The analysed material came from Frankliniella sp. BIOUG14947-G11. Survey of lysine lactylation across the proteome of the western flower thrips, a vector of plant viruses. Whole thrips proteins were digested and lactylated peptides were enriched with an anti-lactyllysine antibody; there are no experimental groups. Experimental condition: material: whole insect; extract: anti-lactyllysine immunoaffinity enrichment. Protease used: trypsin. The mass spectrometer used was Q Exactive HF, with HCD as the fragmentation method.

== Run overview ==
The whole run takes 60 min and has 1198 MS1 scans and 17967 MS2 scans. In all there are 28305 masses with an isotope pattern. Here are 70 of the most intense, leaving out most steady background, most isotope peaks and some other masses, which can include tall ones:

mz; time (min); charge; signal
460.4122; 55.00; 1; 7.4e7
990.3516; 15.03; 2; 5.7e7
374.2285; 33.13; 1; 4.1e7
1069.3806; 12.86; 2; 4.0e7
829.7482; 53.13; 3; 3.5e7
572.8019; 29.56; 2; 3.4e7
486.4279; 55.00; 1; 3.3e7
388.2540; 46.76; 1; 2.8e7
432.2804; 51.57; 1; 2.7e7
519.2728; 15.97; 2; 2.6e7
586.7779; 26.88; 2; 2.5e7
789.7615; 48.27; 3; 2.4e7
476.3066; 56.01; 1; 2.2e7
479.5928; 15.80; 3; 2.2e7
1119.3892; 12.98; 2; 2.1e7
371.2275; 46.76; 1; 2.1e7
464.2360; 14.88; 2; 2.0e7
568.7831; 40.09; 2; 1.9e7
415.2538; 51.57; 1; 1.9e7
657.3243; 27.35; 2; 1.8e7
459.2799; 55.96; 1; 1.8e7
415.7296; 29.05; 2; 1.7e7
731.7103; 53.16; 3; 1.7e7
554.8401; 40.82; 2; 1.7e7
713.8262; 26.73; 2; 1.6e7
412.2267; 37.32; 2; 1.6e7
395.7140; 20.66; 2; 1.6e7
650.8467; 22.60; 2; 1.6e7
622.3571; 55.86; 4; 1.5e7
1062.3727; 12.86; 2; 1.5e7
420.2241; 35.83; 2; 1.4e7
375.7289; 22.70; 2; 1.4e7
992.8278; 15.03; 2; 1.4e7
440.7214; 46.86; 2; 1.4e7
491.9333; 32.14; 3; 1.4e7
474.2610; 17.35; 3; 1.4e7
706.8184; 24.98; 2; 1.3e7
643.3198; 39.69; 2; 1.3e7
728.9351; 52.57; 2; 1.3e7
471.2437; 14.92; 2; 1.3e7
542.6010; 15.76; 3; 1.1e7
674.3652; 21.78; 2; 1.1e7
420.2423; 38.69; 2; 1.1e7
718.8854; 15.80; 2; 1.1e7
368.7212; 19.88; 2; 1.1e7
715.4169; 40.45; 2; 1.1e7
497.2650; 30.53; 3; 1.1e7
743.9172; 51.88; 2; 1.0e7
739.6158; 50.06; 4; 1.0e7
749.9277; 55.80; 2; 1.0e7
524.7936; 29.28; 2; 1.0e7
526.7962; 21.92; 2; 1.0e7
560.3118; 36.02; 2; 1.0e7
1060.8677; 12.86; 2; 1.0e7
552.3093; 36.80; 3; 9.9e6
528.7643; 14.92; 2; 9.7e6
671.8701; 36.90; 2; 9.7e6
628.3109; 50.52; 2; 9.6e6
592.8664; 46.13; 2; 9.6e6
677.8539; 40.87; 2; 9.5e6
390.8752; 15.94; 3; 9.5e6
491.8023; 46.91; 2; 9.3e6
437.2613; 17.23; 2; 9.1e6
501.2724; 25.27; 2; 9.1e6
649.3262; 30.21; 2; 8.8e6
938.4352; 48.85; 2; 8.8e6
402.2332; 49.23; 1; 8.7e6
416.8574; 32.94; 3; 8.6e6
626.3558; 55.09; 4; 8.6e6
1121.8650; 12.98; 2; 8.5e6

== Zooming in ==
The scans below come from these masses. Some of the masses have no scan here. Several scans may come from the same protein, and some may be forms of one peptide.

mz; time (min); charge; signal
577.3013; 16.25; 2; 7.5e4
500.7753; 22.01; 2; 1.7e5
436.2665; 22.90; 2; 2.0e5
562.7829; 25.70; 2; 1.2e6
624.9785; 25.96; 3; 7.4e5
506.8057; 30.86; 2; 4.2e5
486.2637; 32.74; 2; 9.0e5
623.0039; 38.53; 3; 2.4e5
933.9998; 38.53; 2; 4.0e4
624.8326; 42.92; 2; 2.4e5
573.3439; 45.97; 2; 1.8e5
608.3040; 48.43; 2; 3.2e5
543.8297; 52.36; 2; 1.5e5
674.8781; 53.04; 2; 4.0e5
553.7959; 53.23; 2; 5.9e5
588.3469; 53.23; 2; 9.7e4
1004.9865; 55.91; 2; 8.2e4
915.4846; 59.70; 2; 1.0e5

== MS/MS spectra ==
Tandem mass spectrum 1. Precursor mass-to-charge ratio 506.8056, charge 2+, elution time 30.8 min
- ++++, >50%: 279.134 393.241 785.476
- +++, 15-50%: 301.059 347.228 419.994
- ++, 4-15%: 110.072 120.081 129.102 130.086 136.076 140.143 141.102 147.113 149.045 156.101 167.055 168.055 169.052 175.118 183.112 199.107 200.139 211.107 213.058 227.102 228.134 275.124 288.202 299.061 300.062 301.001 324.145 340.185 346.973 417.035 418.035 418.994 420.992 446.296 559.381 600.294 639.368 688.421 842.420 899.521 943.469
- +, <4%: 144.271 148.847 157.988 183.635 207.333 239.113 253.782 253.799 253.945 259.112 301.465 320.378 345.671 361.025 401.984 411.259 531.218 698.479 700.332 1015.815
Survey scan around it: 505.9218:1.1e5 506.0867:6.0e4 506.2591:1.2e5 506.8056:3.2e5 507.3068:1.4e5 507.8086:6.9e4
Leading candidate: INPELVK[Lactyl]K (prob. 90%)
From: Hydroxysteroid dehydrogenase-like protein 2 (LOC113210753, A0A6J1SUV9, Frankliniella occidentalis)
Marked peaks: 129.102: y1-H2O+, 130.086: y1-NH3+, 147.113: y1+, 200.139: a2+, 211.107: b2-NH3+, 228.134: b2+, 340.185: int. PEL, 347.228: y2+, 393.241: y6++, 446.296: y3+, 559.381: y4+, 639.368: int. PELVK[Lactyl], 688.421: y5+, 785.476: y6+, 899.521: y7+

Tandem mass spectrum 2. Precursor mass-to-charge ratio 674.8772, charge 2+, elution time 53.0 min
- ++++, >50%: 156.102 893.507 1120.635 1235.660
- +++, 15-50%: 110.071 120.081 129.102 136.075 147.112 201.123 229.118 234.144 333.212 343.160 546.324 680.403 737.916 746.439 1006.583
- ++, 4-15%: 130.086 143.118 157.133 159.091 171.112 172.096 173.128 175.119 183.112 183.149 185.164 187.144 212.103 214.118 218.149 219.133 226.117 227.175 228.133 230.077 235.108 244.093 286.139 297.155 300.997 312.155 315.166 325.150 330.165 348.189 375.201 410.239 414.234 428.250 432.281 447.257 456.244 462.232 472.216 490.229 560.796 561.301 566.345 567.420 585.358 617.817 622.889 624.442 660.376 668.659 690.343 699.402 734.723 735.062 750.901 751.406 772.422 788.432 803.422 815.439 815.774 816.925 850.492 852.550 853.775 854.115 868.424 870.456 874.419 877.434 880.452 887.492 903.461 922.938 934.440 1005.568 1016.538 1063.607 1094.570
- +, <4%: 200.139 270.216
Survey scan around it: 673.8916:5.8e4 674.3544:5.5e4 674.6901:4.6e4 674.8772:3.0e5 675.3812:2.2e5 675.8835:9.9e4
Leading candidate: IDGGLFK[Lactyl]NVVSK (prob. 90%)
From: Bifunctional purine biosynthesis protein ATIC (LOC113208865, A0A6J1SLR2, Frankliniella occidentalis)
Marked peaks: 120.081: Imm-F, 129.102: y1-H2O+, 130.086: y1-NH3+, 143.118: int. GL-CO, 147.112: y1+, 171.112: int. GL, 201.123: a2+, 214.118: int. NV, 228.133: int. GGL, 229.118: b2+, 230.077: int. DGG, 234.144: y2+, 286.139: b3+, 315.166: a4+, 325.150: b4-H2O+, 333.212: y3+, 343.160: b4+, 348.189: int. FK[Lactyl], 375.201: int. GGLF, 414.234: int. K[Lactyl]NV, 428.250: a5+, 432.281: y4+, 447.257: y7++, 456.244: b5+, 462.232: int. FK[Lactyl]N, 546.324: y5+, 561.301: int. FK[Lactyl]NV, 746.439: y6+, 803.422: b7+, 893.507: y7+, 1006.583: y8+, 1016.538: b9+, 1063.607: y9+, 1120.635: y10+, 1235.660: y11+

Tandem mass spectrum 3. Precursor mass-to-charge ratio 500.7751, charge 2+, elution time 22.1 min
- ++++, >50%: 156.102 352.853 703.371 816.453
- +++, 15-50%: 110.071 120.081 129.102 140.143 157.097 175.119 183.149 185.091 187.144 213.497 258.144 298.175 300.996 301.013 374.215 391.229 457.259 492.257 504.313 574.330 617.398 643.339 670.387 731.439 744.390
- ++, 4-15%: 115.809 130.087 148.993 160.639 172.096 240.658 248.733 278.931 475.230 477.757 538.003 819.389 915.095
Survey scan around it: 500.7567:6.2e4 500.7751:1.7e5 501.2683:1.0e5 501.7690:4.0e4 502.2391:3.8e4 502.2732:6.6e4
Leading candidate: SPLEK[Lactyl]AQR (prob. 90%)
From: Eukaryotic translation initiation factor 3 subunit A (LOC113203576, A0A6J1RYV4, Frankliniella occidentalis)
Marked peaks: 157.097: a2+, 175.119: y1+, 185.091: b2+, 298.175: b3+, 374.215: y3+, 457.259: y7++, 492.257: precursor-NH3++, 574.330: y4+, 703.371: y5+, 816.453: y6+

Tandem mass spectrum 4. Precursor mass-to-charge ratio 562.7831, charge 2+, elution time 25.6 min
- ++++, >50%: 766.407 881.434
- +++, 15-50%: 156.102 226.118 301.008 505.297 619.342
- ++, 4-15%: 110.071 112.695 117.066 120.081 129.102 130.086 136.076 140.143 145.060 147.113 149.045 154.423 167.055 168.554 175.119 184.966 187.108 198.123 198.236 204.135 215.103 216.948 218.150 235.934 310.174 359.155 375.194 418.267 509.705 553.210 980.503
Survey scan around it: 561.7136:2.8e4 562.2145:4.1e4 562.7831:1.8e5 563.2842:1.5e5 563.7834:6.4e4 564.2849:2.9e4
Leading candidate: GSVDFNSK[Lactyl]AK (prob. 90%)
From: Sterol carrier protein 2 (LOC113212065, A0A6J1T051, Frankliniella occidentalis)
Marked peaks: 117.066: a2+, 120.081: Imm-F, 129.102: y1-H2O+, 130.086: y1-NH3+, 145.060: b2+, 147.113: y1+, 187.108: int. SV, 215.103: int. VD, 218.150: y2+, 226.118: b3-H2O+, 310.174: y5++, 359.155: b4+, 375.194: y6-NH3++, 418.267: y3+, 505.297: y4+, 619.342: y5+, 766.407: y6+, 881.434: y7+, 980.503: y8+

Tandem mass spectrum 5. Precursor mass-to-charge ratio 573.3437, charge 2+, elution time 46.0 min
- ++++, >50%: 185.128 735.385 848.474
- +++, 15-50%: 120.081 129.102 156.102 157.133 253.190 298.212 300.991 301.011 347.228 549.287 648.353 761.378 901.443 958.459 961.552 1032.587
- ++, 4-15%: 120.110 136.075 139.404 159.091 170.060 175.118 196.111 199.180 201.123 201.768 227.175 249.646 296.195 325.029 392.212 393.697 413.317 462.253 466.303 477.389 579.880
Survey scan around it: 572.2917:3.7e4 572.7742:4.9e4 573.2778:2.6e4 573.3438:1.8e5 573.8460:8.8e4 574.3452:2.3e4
Leading candidate: LALLSVSDK[Lactyl]K (prob. 65%) / LALLSVSDKK[Lactyl] (prob. 5%)
The fragments leave the site open.
From: Bifunctional purine biosynthesis protein ATIC (LOC113208865, A0A6J1SLR2, Frankliniella occidentalis), if the peptide is right
Marked peaks (top candidate): 129.102: y1-H2O+, 157.133: a2+, 185.128: b2+, 199.180: int. LL-CO, 201.123: int. LS, 227.175: int. LL, 298.212: b3+, 347.228: y2+, 462.253: y3+, 549.287: y4+, 648.353: y5+, 735.385: y6+, 848.474: y7+, 961.552: y8+, 1032.587: y9+

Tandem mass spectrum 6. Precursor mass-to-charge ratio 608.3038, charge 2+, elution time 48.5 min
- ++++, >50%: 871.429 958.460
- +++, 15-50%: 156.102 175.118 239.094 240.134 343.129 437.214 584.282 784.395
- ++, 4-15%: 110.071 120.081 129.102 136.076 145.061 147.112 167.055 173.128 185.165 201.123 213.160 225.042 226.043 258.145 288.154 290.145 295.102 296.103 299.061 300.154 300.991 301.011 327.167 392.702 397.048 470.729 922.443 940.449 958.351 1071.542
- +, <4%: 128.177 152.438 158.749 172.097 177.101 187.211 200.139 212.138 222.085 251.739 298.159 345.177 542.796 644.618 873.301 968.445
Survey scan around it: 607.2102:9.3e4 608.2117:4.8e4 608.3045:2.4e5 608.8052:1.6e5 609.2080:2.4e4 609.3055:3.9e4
Leading candidate: GSLSSK[Lactyl]FFDR (prob. 90%)
From: Sterol carrier protein 2 (LOC113212065, A0A6J1T051, Frankliniella occidentalis)
Marked peaks: 120.081: Imm-F, 145.061: b2+, 173.128: int. SL-CO, 175.118: y1+, 201.123: int. SL, 240.134: b3-H2O+, 258.145: b3+, 288.154: int. SK[Lactyl], 290.145: y2+, 327.167: b4-H2O+, 345.177: b4+, 392.702: y5++, 437.214: y3+, 470.729: y7-H2O++, 584.282: y4+, 784.395: y5+, 871.429: y6+, 940.449: y7-H2O+, 958.460: y7+, 1071.542: y8+

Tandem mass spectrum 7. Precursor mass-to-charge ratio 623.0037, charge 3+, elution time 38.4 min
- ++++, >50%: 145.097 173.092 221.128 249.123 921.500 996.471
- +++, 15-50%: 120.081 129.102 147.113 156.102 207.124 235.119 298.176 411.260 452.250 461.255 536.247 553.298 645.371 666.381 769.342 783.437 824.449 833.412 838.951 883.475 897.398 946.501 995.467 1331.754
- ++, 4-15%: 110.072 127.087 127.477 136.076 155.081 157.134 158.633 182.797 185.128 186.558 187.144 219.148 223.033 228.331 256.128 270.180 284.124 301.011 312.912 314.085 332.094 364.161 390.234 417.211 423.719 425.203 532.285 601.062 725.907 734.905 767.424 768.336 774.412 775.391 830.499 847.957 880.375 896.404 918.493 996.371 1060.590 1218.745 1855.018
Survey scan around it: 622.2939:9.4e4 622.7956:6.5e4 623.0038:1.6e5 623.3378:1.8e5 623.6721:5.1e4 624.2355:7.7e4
Leading candidate: TAEPHPK[Lactyl]LPGTIYTAAK (prob. 90%)
From: Hydroxysteroid dehydrogenase-like protein 2 (LOC113210753, A0A6J1SUV9, Frankliniella occidentalis)
Marked peaks: 110.072: Imm-H, 129.102: y1-H2O+, 136.076: Imm-Y, 145.097: y3++, 147.113: y1+, 155.081: b2-H2O+, 173.092: b2+, 207.124: int. PH-CO, 235.119: int. PH, 256.128: int. PGT, 270.180: int. PK[Lactyl]-CO, 284.124: b3-H2O+, 298.176: int. PK[Lactyl], 364.161: int. EPH, 390.234: y4+, 411.260: int. PK[Lactyl]L, 417.211: b7++, 452.250: y9-H2O++, 461.255: y9++, 532.285: int. PHPK[Lactyl], 536.247: b5+, 553.298: y5+, 645.371: int. PHPK[Lactyl]L, 666.381: y6+, 725.907: y13-H2O++, 734.905: y13++, 767.424: y7+, 783.437: y14++, 824.449: y8+, 833.412: b7+, 838.951: y15-H2O++, 847.957: y15++, 883.475: y16++, 921.500: y9+, 946.501: b8+, 1331.754: y12+

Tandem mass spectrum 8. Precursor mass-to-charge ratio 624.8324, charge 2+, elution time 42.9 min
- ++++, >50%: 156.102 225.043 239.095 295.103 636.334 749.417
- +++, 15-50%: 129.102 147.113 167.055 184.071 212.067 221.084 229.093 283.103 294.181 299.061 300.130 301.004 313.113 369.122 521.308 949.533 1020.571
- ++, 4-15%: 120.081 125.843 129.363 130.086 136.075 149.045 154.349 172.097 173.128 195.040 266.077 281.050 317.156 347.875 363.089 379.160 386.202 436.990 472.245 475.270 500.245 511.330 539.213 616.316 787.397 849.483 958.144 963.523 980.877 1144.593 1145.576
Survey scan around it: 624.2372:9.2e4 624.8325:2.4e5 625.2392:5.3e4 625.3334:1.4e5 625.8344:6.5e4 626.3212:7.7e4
Leading candidate: NNAK[Lactyl]IDGGLFK (prob. 90%)
From: Bifunctional purine biosynthesis protein ATIC (LOC113208865, A0A6J1SLR2, Frankliniella occidentalis)
Marked peaks: 120.081: Imm-F, 129.102: y1-H2O+, 130.086: y1-NH3+, 147.113: y1+, 212.067: b2-NH3+, 229.093: b2+, 283.103: b3-NH3+, 294.181: y2+, 300.130: b3+, 386.202: int. NAK[Lactyl], 475.270: y8++, 500.245: b4+, 521.308: y5+, 616.316: precursor-NH3++, 636.334: y6+, 749.417: y7+, 949.533: y8+, 1020.571: y9+

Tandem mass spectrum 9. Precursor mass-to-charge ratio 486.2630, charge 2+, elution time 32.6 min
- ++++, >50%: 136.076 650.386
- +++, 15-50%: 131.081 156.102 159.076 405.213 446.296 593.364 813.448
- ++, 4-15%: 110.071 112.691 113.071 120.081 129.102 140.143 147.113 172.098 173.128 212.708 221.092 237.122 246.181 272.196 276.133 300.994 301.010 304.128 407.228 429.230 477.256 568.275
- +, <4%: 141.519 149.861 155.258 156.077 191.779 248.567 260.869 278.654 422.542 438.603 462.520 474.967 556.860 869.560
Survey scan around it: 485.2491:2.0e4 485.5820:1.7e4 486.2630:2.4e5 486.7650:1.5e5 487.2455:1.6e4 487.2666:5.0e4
Leading candidate: GTYGFK[Lactyl]VK (prob. 90%)
From: Sterol carrier protein 2 (LOC113212065, A0A6J1T051, Frankliniella occidentalis)
Marked peaks: 120.081: Imm-F, 129.102: y1-H2O+, 131.081: a2+, 136.076: Imm-Y, 147.113: y1+, 159.076: b2+, 221.092: int. YG, 246.181: y2+, 304.128: b3-H2O+, 405.213: int. GFK[Lactyl], 407.228: y6++, 446.296: y3+, 477.256: precursor-H2O++, 568.275: int. YGFK[Lactyl], 593.364: y4+, 650.386: y5+, 813.448: y6+

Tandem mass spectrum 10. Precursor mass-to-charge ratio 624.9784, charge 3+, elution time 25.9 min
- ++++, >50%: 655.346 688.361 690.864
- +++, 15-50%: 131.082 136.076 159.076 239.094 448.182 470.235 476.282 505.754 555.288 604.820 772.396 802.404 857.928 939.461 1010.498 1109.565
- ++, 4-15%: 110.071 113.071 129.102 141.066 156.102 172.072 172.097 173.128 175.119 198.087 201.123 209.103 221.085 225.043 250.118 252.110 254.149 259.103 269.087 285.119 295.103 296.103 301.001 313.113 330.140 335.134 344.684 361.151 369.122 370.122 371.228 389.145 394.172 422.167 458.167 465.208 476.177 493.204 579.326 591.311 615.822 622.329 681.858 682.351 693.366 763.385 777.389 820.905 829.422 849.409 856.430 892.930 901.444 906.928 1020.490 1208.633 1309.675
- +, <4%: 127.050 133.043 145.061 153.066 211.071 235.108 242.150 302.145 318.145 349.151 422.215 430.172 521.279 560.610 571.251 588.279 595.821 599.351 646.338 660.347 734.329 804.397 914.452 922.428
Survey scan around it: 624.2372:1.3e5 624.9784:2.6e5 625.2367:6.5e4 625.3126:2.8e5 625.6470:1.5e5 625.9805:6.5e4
Leading candidate: ASGNYATVVAHNPDTK[Lactyl]R (prob. 75%)
From: Large ribosomal subunit protein uL2 (LOC113208498, A0A6J1SKL8, Frankliniella occidentalis), if the peptide is right
Marked peaks: 110.071: Imm-H, 127.050: int. SG-H2O, 131.082: a2+, 136.076: Imm-Y, 141.066: b2-H2O+, 145.061: int. SG, 159.076: b2+, 172.072: int. GN, 173.128: int. TV-CO, 175.119: y1+, 198.087: b3-H2O+, 201.123: int. TV, 209.103: int. AH, 235.108: int. YA, 252.110: int. HN, 259.103: int. SGN, 302.145: a4+, 313.113: b4-NH3+, 330.140: b4+, 335.134: int. GNY, 344.684: y5++, 349.151: int. NYA, 371.228: int. ATVV, 422.167: int. SGNY, 422.215: int. VAHN, 465.208: a5+, 470.235: y7++, 476.177: b5-NH3+, 476.282: y3+, 493.204: b5+, 505.754: y8++, 555.288: y9++, 591.311: y4+, 595.821: y10-H2O++, 604.820: y10++, 646.338: y11-H2O++, 655.346: y11++, 681.858: y12-H2O++, 682.351: y12-NH3++, 688.361: y5+, 690.864: y12++, 763.385: y13-H2O++, 772.396: y13++, 802.404: y6+, 820.905: y14-NH3++, 829.422: y14++, 849.409: y15-NH3++, 857.928: y15++, 892.930: y16-NH3++, 901.444: y16++, 922.428: y7-NH3+, 939.461: y7+, 1010.498: y8+, 1109.565: y9+, 1208.633: y10+, 1309.675: y11+

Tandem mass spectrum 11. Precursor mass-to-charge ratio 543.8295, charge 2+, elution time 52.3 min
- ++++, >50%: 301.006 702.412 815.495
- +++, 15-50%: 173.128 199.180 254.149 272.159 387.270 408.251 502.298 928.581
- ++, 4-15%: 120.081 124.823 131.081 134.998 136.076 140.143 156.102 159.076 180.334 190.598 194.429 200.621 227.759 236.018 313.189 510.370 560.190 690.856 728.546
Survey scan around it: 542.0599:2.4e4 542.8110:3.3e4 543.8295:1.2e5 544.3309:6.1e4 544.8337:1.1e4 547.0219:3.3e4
Leading candidate: ASLLK[Lactyl]DIVR (prob. 90%)
From: Eukaryotic translation initiation factor 3 subunit A (LOC113203576, A0A6J1RYV4, Frankliniella occidentalis)
Marked peaks: 131.081: a2+, 159.076: b2+, 254.149: b3-H2O+, 272.159: b3+, 387.270: y3+, 408.251: y6++, 502.298: y4+, 702.412: y5+, 815.495: y6+, 928.581: y7+

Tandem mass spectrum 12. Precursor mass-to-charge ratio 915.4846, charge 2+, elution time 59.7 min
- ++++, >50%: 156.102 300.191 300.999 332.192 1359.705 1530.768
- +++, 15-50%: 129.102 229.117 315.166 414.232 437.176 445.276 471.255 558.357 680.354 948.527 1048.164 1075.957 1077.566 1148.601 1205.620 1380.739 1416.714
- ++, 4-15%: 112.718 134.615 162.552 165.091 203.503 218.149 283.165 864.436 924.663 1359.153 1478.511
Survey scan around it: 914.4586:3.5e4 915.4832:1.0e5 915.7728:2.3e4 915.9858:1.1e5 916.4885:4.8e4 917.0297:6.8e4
Leading candidate: VK[Lactyl]NGPGGAEGFWLINAK (prob. 90%)
From: Sterol carrier protein 2 (LOC113212065, A0A6J1T051, Frankliniella occidentalis)
Marked peaks: 129.102: y1-H2O+, 218.149: y2+, 283.165: b2-NH3+, 300.191: b2+, 315.166: y3-NH3+, 332.192: y3+, 414.232: b3+, 445.276: y4+, 471.255: b4+, 558.357: y5+, 680.354: y13++, 948.527: y8+, 1077.566: y9+, 1148.601: y10+, 1205.620: y11+, 1359.705: y13+, 1416.714: y14+, 1530.768: y15+

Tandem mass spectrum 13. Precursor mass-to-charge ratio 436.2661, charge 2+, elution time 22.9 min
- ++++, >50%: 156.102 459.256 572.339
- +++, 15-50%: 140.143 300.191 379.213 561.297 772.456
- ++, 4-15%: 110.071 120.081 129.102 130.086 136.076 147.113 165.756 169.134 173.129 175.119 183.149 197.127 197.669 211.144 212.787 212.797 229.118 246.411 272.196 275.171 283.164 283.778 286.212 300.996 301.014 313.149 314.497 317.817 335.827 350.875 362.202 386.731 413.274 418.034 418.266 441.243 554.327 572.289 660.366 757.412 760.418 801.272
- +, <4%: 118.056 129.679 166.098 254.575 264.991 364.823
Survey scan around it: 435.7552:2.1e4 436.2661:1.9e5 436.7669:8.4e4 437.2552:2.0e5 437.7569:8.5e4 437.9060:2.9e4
Leading candidate: VK[Lactyl]LPSGAK (prob. 90%)
From: Large ribosomal subunit protein uL2 (LOC113208498, A0A6J1SKL8, Frankliniella occidentalis)
Marked peaks: 129.102: y1-H2O+, 130.086: y1-NH3+, 147.113: y1+, 183.149: int. LP-CO, 211.144: int. LP, 272.196: a2+, 275.171: y3+, 283.164: b2-NH3+, 300.191: b2+, 313.149: int. PSGA, 362.202: y4+, 386.731: y7++, 413.274: b3+, 441.243: y5-H2O+, 459.256: y5+, 554.327: y6-H2O+, 572.339: y6+, 772.456: y7+

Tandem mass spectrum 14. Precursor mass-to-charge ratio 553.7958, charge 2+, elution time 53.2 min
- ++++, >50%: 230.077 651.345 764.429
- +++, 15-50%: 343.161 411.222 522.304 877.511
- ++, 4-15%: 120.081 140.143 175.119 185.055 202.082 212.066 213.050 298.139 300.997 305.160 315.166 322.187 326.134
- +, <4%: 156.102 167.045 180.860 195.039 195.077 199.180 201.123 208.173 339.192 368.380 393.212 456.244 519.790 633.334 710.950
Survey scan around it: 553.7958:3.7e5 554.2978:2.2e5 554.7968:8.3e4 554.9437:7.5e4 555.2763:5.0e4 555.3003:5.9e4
Leading candidate: DNLIEK[Lactyl]FR (prob. 90%)
From: Sterol carrier protein 2 (LOC113212065, A0A6J1T051, Frankliniella occidentalis)
Marked peaks: 120.081: Imm-F, 175.119: y1+, 202.082: a2+, 212.066: b2-H2O+, 213.050: b2-NH3+, 230.077: b2+, 305.160: y2-NH3+, 315.166: a3+, 322.187: y2+, 326.134: b3-NH3+, 343.161: b3+, 456.244: b4+, 522.304: y3+, 633.334: y4-H2O+, 651.345: y4+, 764.429: y5+, 877.511: y6+

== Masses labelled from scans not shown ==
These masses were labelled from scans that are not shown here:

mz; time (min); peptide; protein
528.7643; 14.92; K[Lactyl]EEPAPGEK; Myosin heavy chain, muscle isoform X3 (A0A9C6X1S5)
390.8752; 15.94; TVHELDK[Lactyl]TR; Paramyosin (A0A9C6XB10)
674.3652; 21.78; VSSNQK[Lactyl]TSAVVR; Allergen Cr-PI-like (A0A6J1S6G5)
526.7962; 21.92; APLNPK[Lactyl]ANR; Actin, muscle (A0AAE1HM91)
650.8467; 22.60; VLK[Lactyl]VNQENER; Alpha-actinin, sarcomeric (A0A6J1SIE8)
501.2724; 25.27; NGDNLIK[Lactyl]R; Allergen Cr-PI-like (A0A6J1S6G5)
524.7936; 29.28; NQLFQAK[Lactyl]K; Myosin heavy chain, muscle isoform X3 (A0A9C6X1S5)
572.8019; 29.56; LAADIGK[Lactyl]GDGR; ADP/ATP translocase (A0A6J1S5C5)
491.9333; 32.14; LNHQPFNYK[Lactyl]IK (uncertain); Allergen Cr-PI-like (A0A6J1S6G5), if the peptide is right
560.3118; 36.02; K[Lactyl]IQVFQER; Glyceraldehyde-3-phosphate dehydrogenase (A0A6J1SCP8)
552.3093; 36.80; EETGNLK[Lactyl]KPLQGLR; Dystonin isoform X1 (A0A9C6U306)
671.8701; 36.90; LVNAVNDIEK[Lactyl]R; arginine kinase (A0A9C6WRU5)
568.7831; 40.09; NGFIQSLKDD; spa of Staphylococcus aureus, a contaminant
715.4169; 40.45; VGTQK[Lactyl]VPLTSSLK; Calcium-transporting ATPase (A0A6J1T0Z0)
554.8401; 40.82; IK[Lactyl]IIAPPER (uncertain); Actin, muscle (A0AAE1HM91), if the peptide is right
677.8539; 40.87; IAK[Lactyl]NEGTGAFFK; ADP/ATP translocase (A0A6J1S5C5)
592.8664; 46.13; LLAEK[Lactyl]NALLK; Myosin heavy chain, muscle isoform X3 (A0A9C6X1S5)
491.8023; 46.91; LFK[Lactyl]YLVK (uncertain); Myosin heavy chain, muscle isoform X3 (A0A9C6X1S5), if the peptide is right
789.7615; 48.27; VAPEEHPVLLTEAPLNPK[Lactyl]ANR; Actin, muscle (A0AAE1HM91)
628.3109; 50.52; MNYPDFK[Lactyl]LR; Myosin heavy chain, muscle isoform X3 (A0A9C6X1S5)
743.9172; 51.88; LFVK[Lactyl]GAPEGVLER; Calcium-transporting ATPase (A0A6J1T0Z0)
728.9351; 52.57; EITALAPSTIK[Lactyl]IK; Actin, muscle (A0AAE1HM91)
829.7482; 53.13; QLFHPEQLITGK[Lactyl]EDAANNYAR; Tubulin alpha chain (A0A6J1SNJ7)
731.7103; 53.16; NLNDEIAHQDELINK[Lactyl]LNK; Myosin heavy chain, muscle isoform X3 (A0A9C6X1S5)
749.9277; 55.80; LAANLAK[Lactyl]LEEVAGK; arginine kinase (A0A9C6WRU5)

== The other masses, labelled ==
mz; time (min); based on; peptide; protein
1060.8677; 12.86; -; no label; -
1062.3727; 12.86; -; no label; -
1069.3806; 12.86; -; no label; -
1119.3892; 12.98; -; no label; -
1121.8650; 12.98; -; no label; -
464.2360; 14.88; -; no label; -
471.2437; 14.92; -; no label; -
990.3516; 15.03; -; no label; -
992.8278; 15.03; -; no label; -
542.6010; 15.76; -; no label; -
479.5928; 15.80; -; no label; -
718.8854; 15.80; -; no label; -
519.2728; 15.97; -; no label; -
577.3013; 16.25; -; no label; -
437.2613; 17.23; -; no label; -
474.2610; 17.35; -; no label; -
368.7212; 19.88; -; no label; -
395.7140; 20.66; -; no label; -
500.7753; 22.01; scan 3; SPLEK[Lactyl]AQR; Eukaryotic translation initiation factor 3 subunit A (A0A6J1RYV4)
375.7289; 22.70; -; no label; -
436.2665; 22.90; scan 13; VK[Lactyl]LPSGAK; Large ribosomal subunit protein uL2 (A0A6J1SKL8)
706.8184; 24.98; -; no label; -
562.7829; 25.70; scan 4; GSVDFNSK[Lactyl]AK; Sterol carrier protein 2 (A0A6J1T051)
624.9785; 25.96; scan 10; ASGNYATVVAHNPDTK[Lactyl]R (uncertain); Large ribosomal subunit protein uL2 (A0A6J1SKL8), if the peptide is right
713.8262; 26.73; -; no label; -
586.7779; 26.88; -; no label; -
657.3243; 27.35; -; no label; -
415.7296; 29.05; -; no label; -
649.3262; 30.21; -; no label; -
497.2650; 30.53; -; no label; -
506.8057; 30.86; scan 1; INPELVK[Lactyl]K; Hydroxysteroid dehydrogenase-like protein 2 (A0A6J1SUV9)
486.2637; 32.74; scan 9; GTYGFK[Lactyl]VK; Sterol carrier protein 2 (A0A6J1T051)
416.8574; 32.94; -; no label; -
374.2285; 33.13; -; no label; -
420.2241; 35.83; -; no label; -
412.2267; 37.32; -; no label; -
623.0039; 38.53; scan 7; TAEPHPK[Lactyl]LPGTIYTAAK; Hydroxysteroid dehydrogenase-like protein 2 (A0A6J1SUV9)
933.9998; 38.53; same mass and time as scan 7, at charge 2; TAEPHPK[Lactyl]LPGTIYTAAK; Hydroxysteroid dehydrogenase-like protein 2 (A0A6J1SUV9)
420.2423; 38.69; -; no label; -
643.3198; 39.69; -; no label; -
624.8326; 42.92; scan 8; NNAK[Lactyl]IDGGLFK; Bifunctional purine biosynthesis protein ATIC (A0A6J1SLR2)
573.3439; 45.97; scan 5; LALLSVSDK[Lactyl]K (uncertain); Bifunctional purine biosynthesis protein ATIC (A0A6J1SLR2), if the peptide is right
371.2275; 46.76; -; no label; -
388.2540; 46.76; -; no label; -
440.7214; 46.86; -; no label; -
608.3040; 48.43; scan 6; GSLSSK[Lactyl]FFDR; Sterol carrier protein 2 (A0A6J1T051)
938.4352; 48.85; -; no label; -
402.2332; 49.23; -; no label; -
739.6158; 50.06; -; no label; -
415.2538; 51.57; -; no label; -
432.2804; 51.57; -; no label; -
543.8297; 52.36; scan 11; ASLLK[Lactyl]DIVR; Eukaryotic translation initiation factor 3 subunit A (A0A6J1RYV4)
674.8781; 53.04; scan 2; IDGGLFK[Lactyl]NVVSK; Bifunctional purine biosynthesis protein ATIC (A0A6J1SLR2)
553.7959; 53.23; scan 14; DNLIEK[Lactyl]FR; Sterol carrier protein 2 (A0A6J1T051)
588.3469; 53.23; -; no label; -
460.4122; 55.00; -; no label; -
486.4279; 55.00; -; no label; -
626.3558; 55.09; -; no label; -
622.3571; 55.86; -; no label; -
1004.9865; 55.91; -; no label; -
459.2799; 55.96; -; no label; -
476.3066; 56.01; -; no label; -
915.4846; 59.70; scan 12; VK[Lactyl]NGPGGAEGFWLINAK; Sterol carrier protein 2 (A0A6J1T051)

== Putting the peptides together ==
- Scans 1 and 7: 2 peptides of Hydroxysteroid dehydrogenase-like protein 2 (LOC113210753, A0A6J1SUV9, Frankliniella occidentalis). These scans cover residues 40-56 and 309-316 of its 406 residues.
- Scans 2 and 8: 2 peptides of Bifunctional purine biosynthesis protein ATIC (LOC113208865, A0A6J1SLR2, Frankliniella occidentalis). These scans cover residues 392-407 of its 593 residues. Scan 5 may belong here too.
- Scans 3 and 11: 2 peptides of Eukaryotic translation initiation factor 3 subunit A (LOC113203576, A0A6J1RYV4, Frankliniella occidentalis). These scans cover residues 349-356 and 370-378 of its 1129 residues.
- Scans 4, 6, 9, 12 and 14: 5 peptides of Sterol carrier protein 2 (LOC113212065, A0A6J1T051, Frankliniella occidentalis). These scans cover residues 118-127, 438-468 and 472-481 of its 542 residues.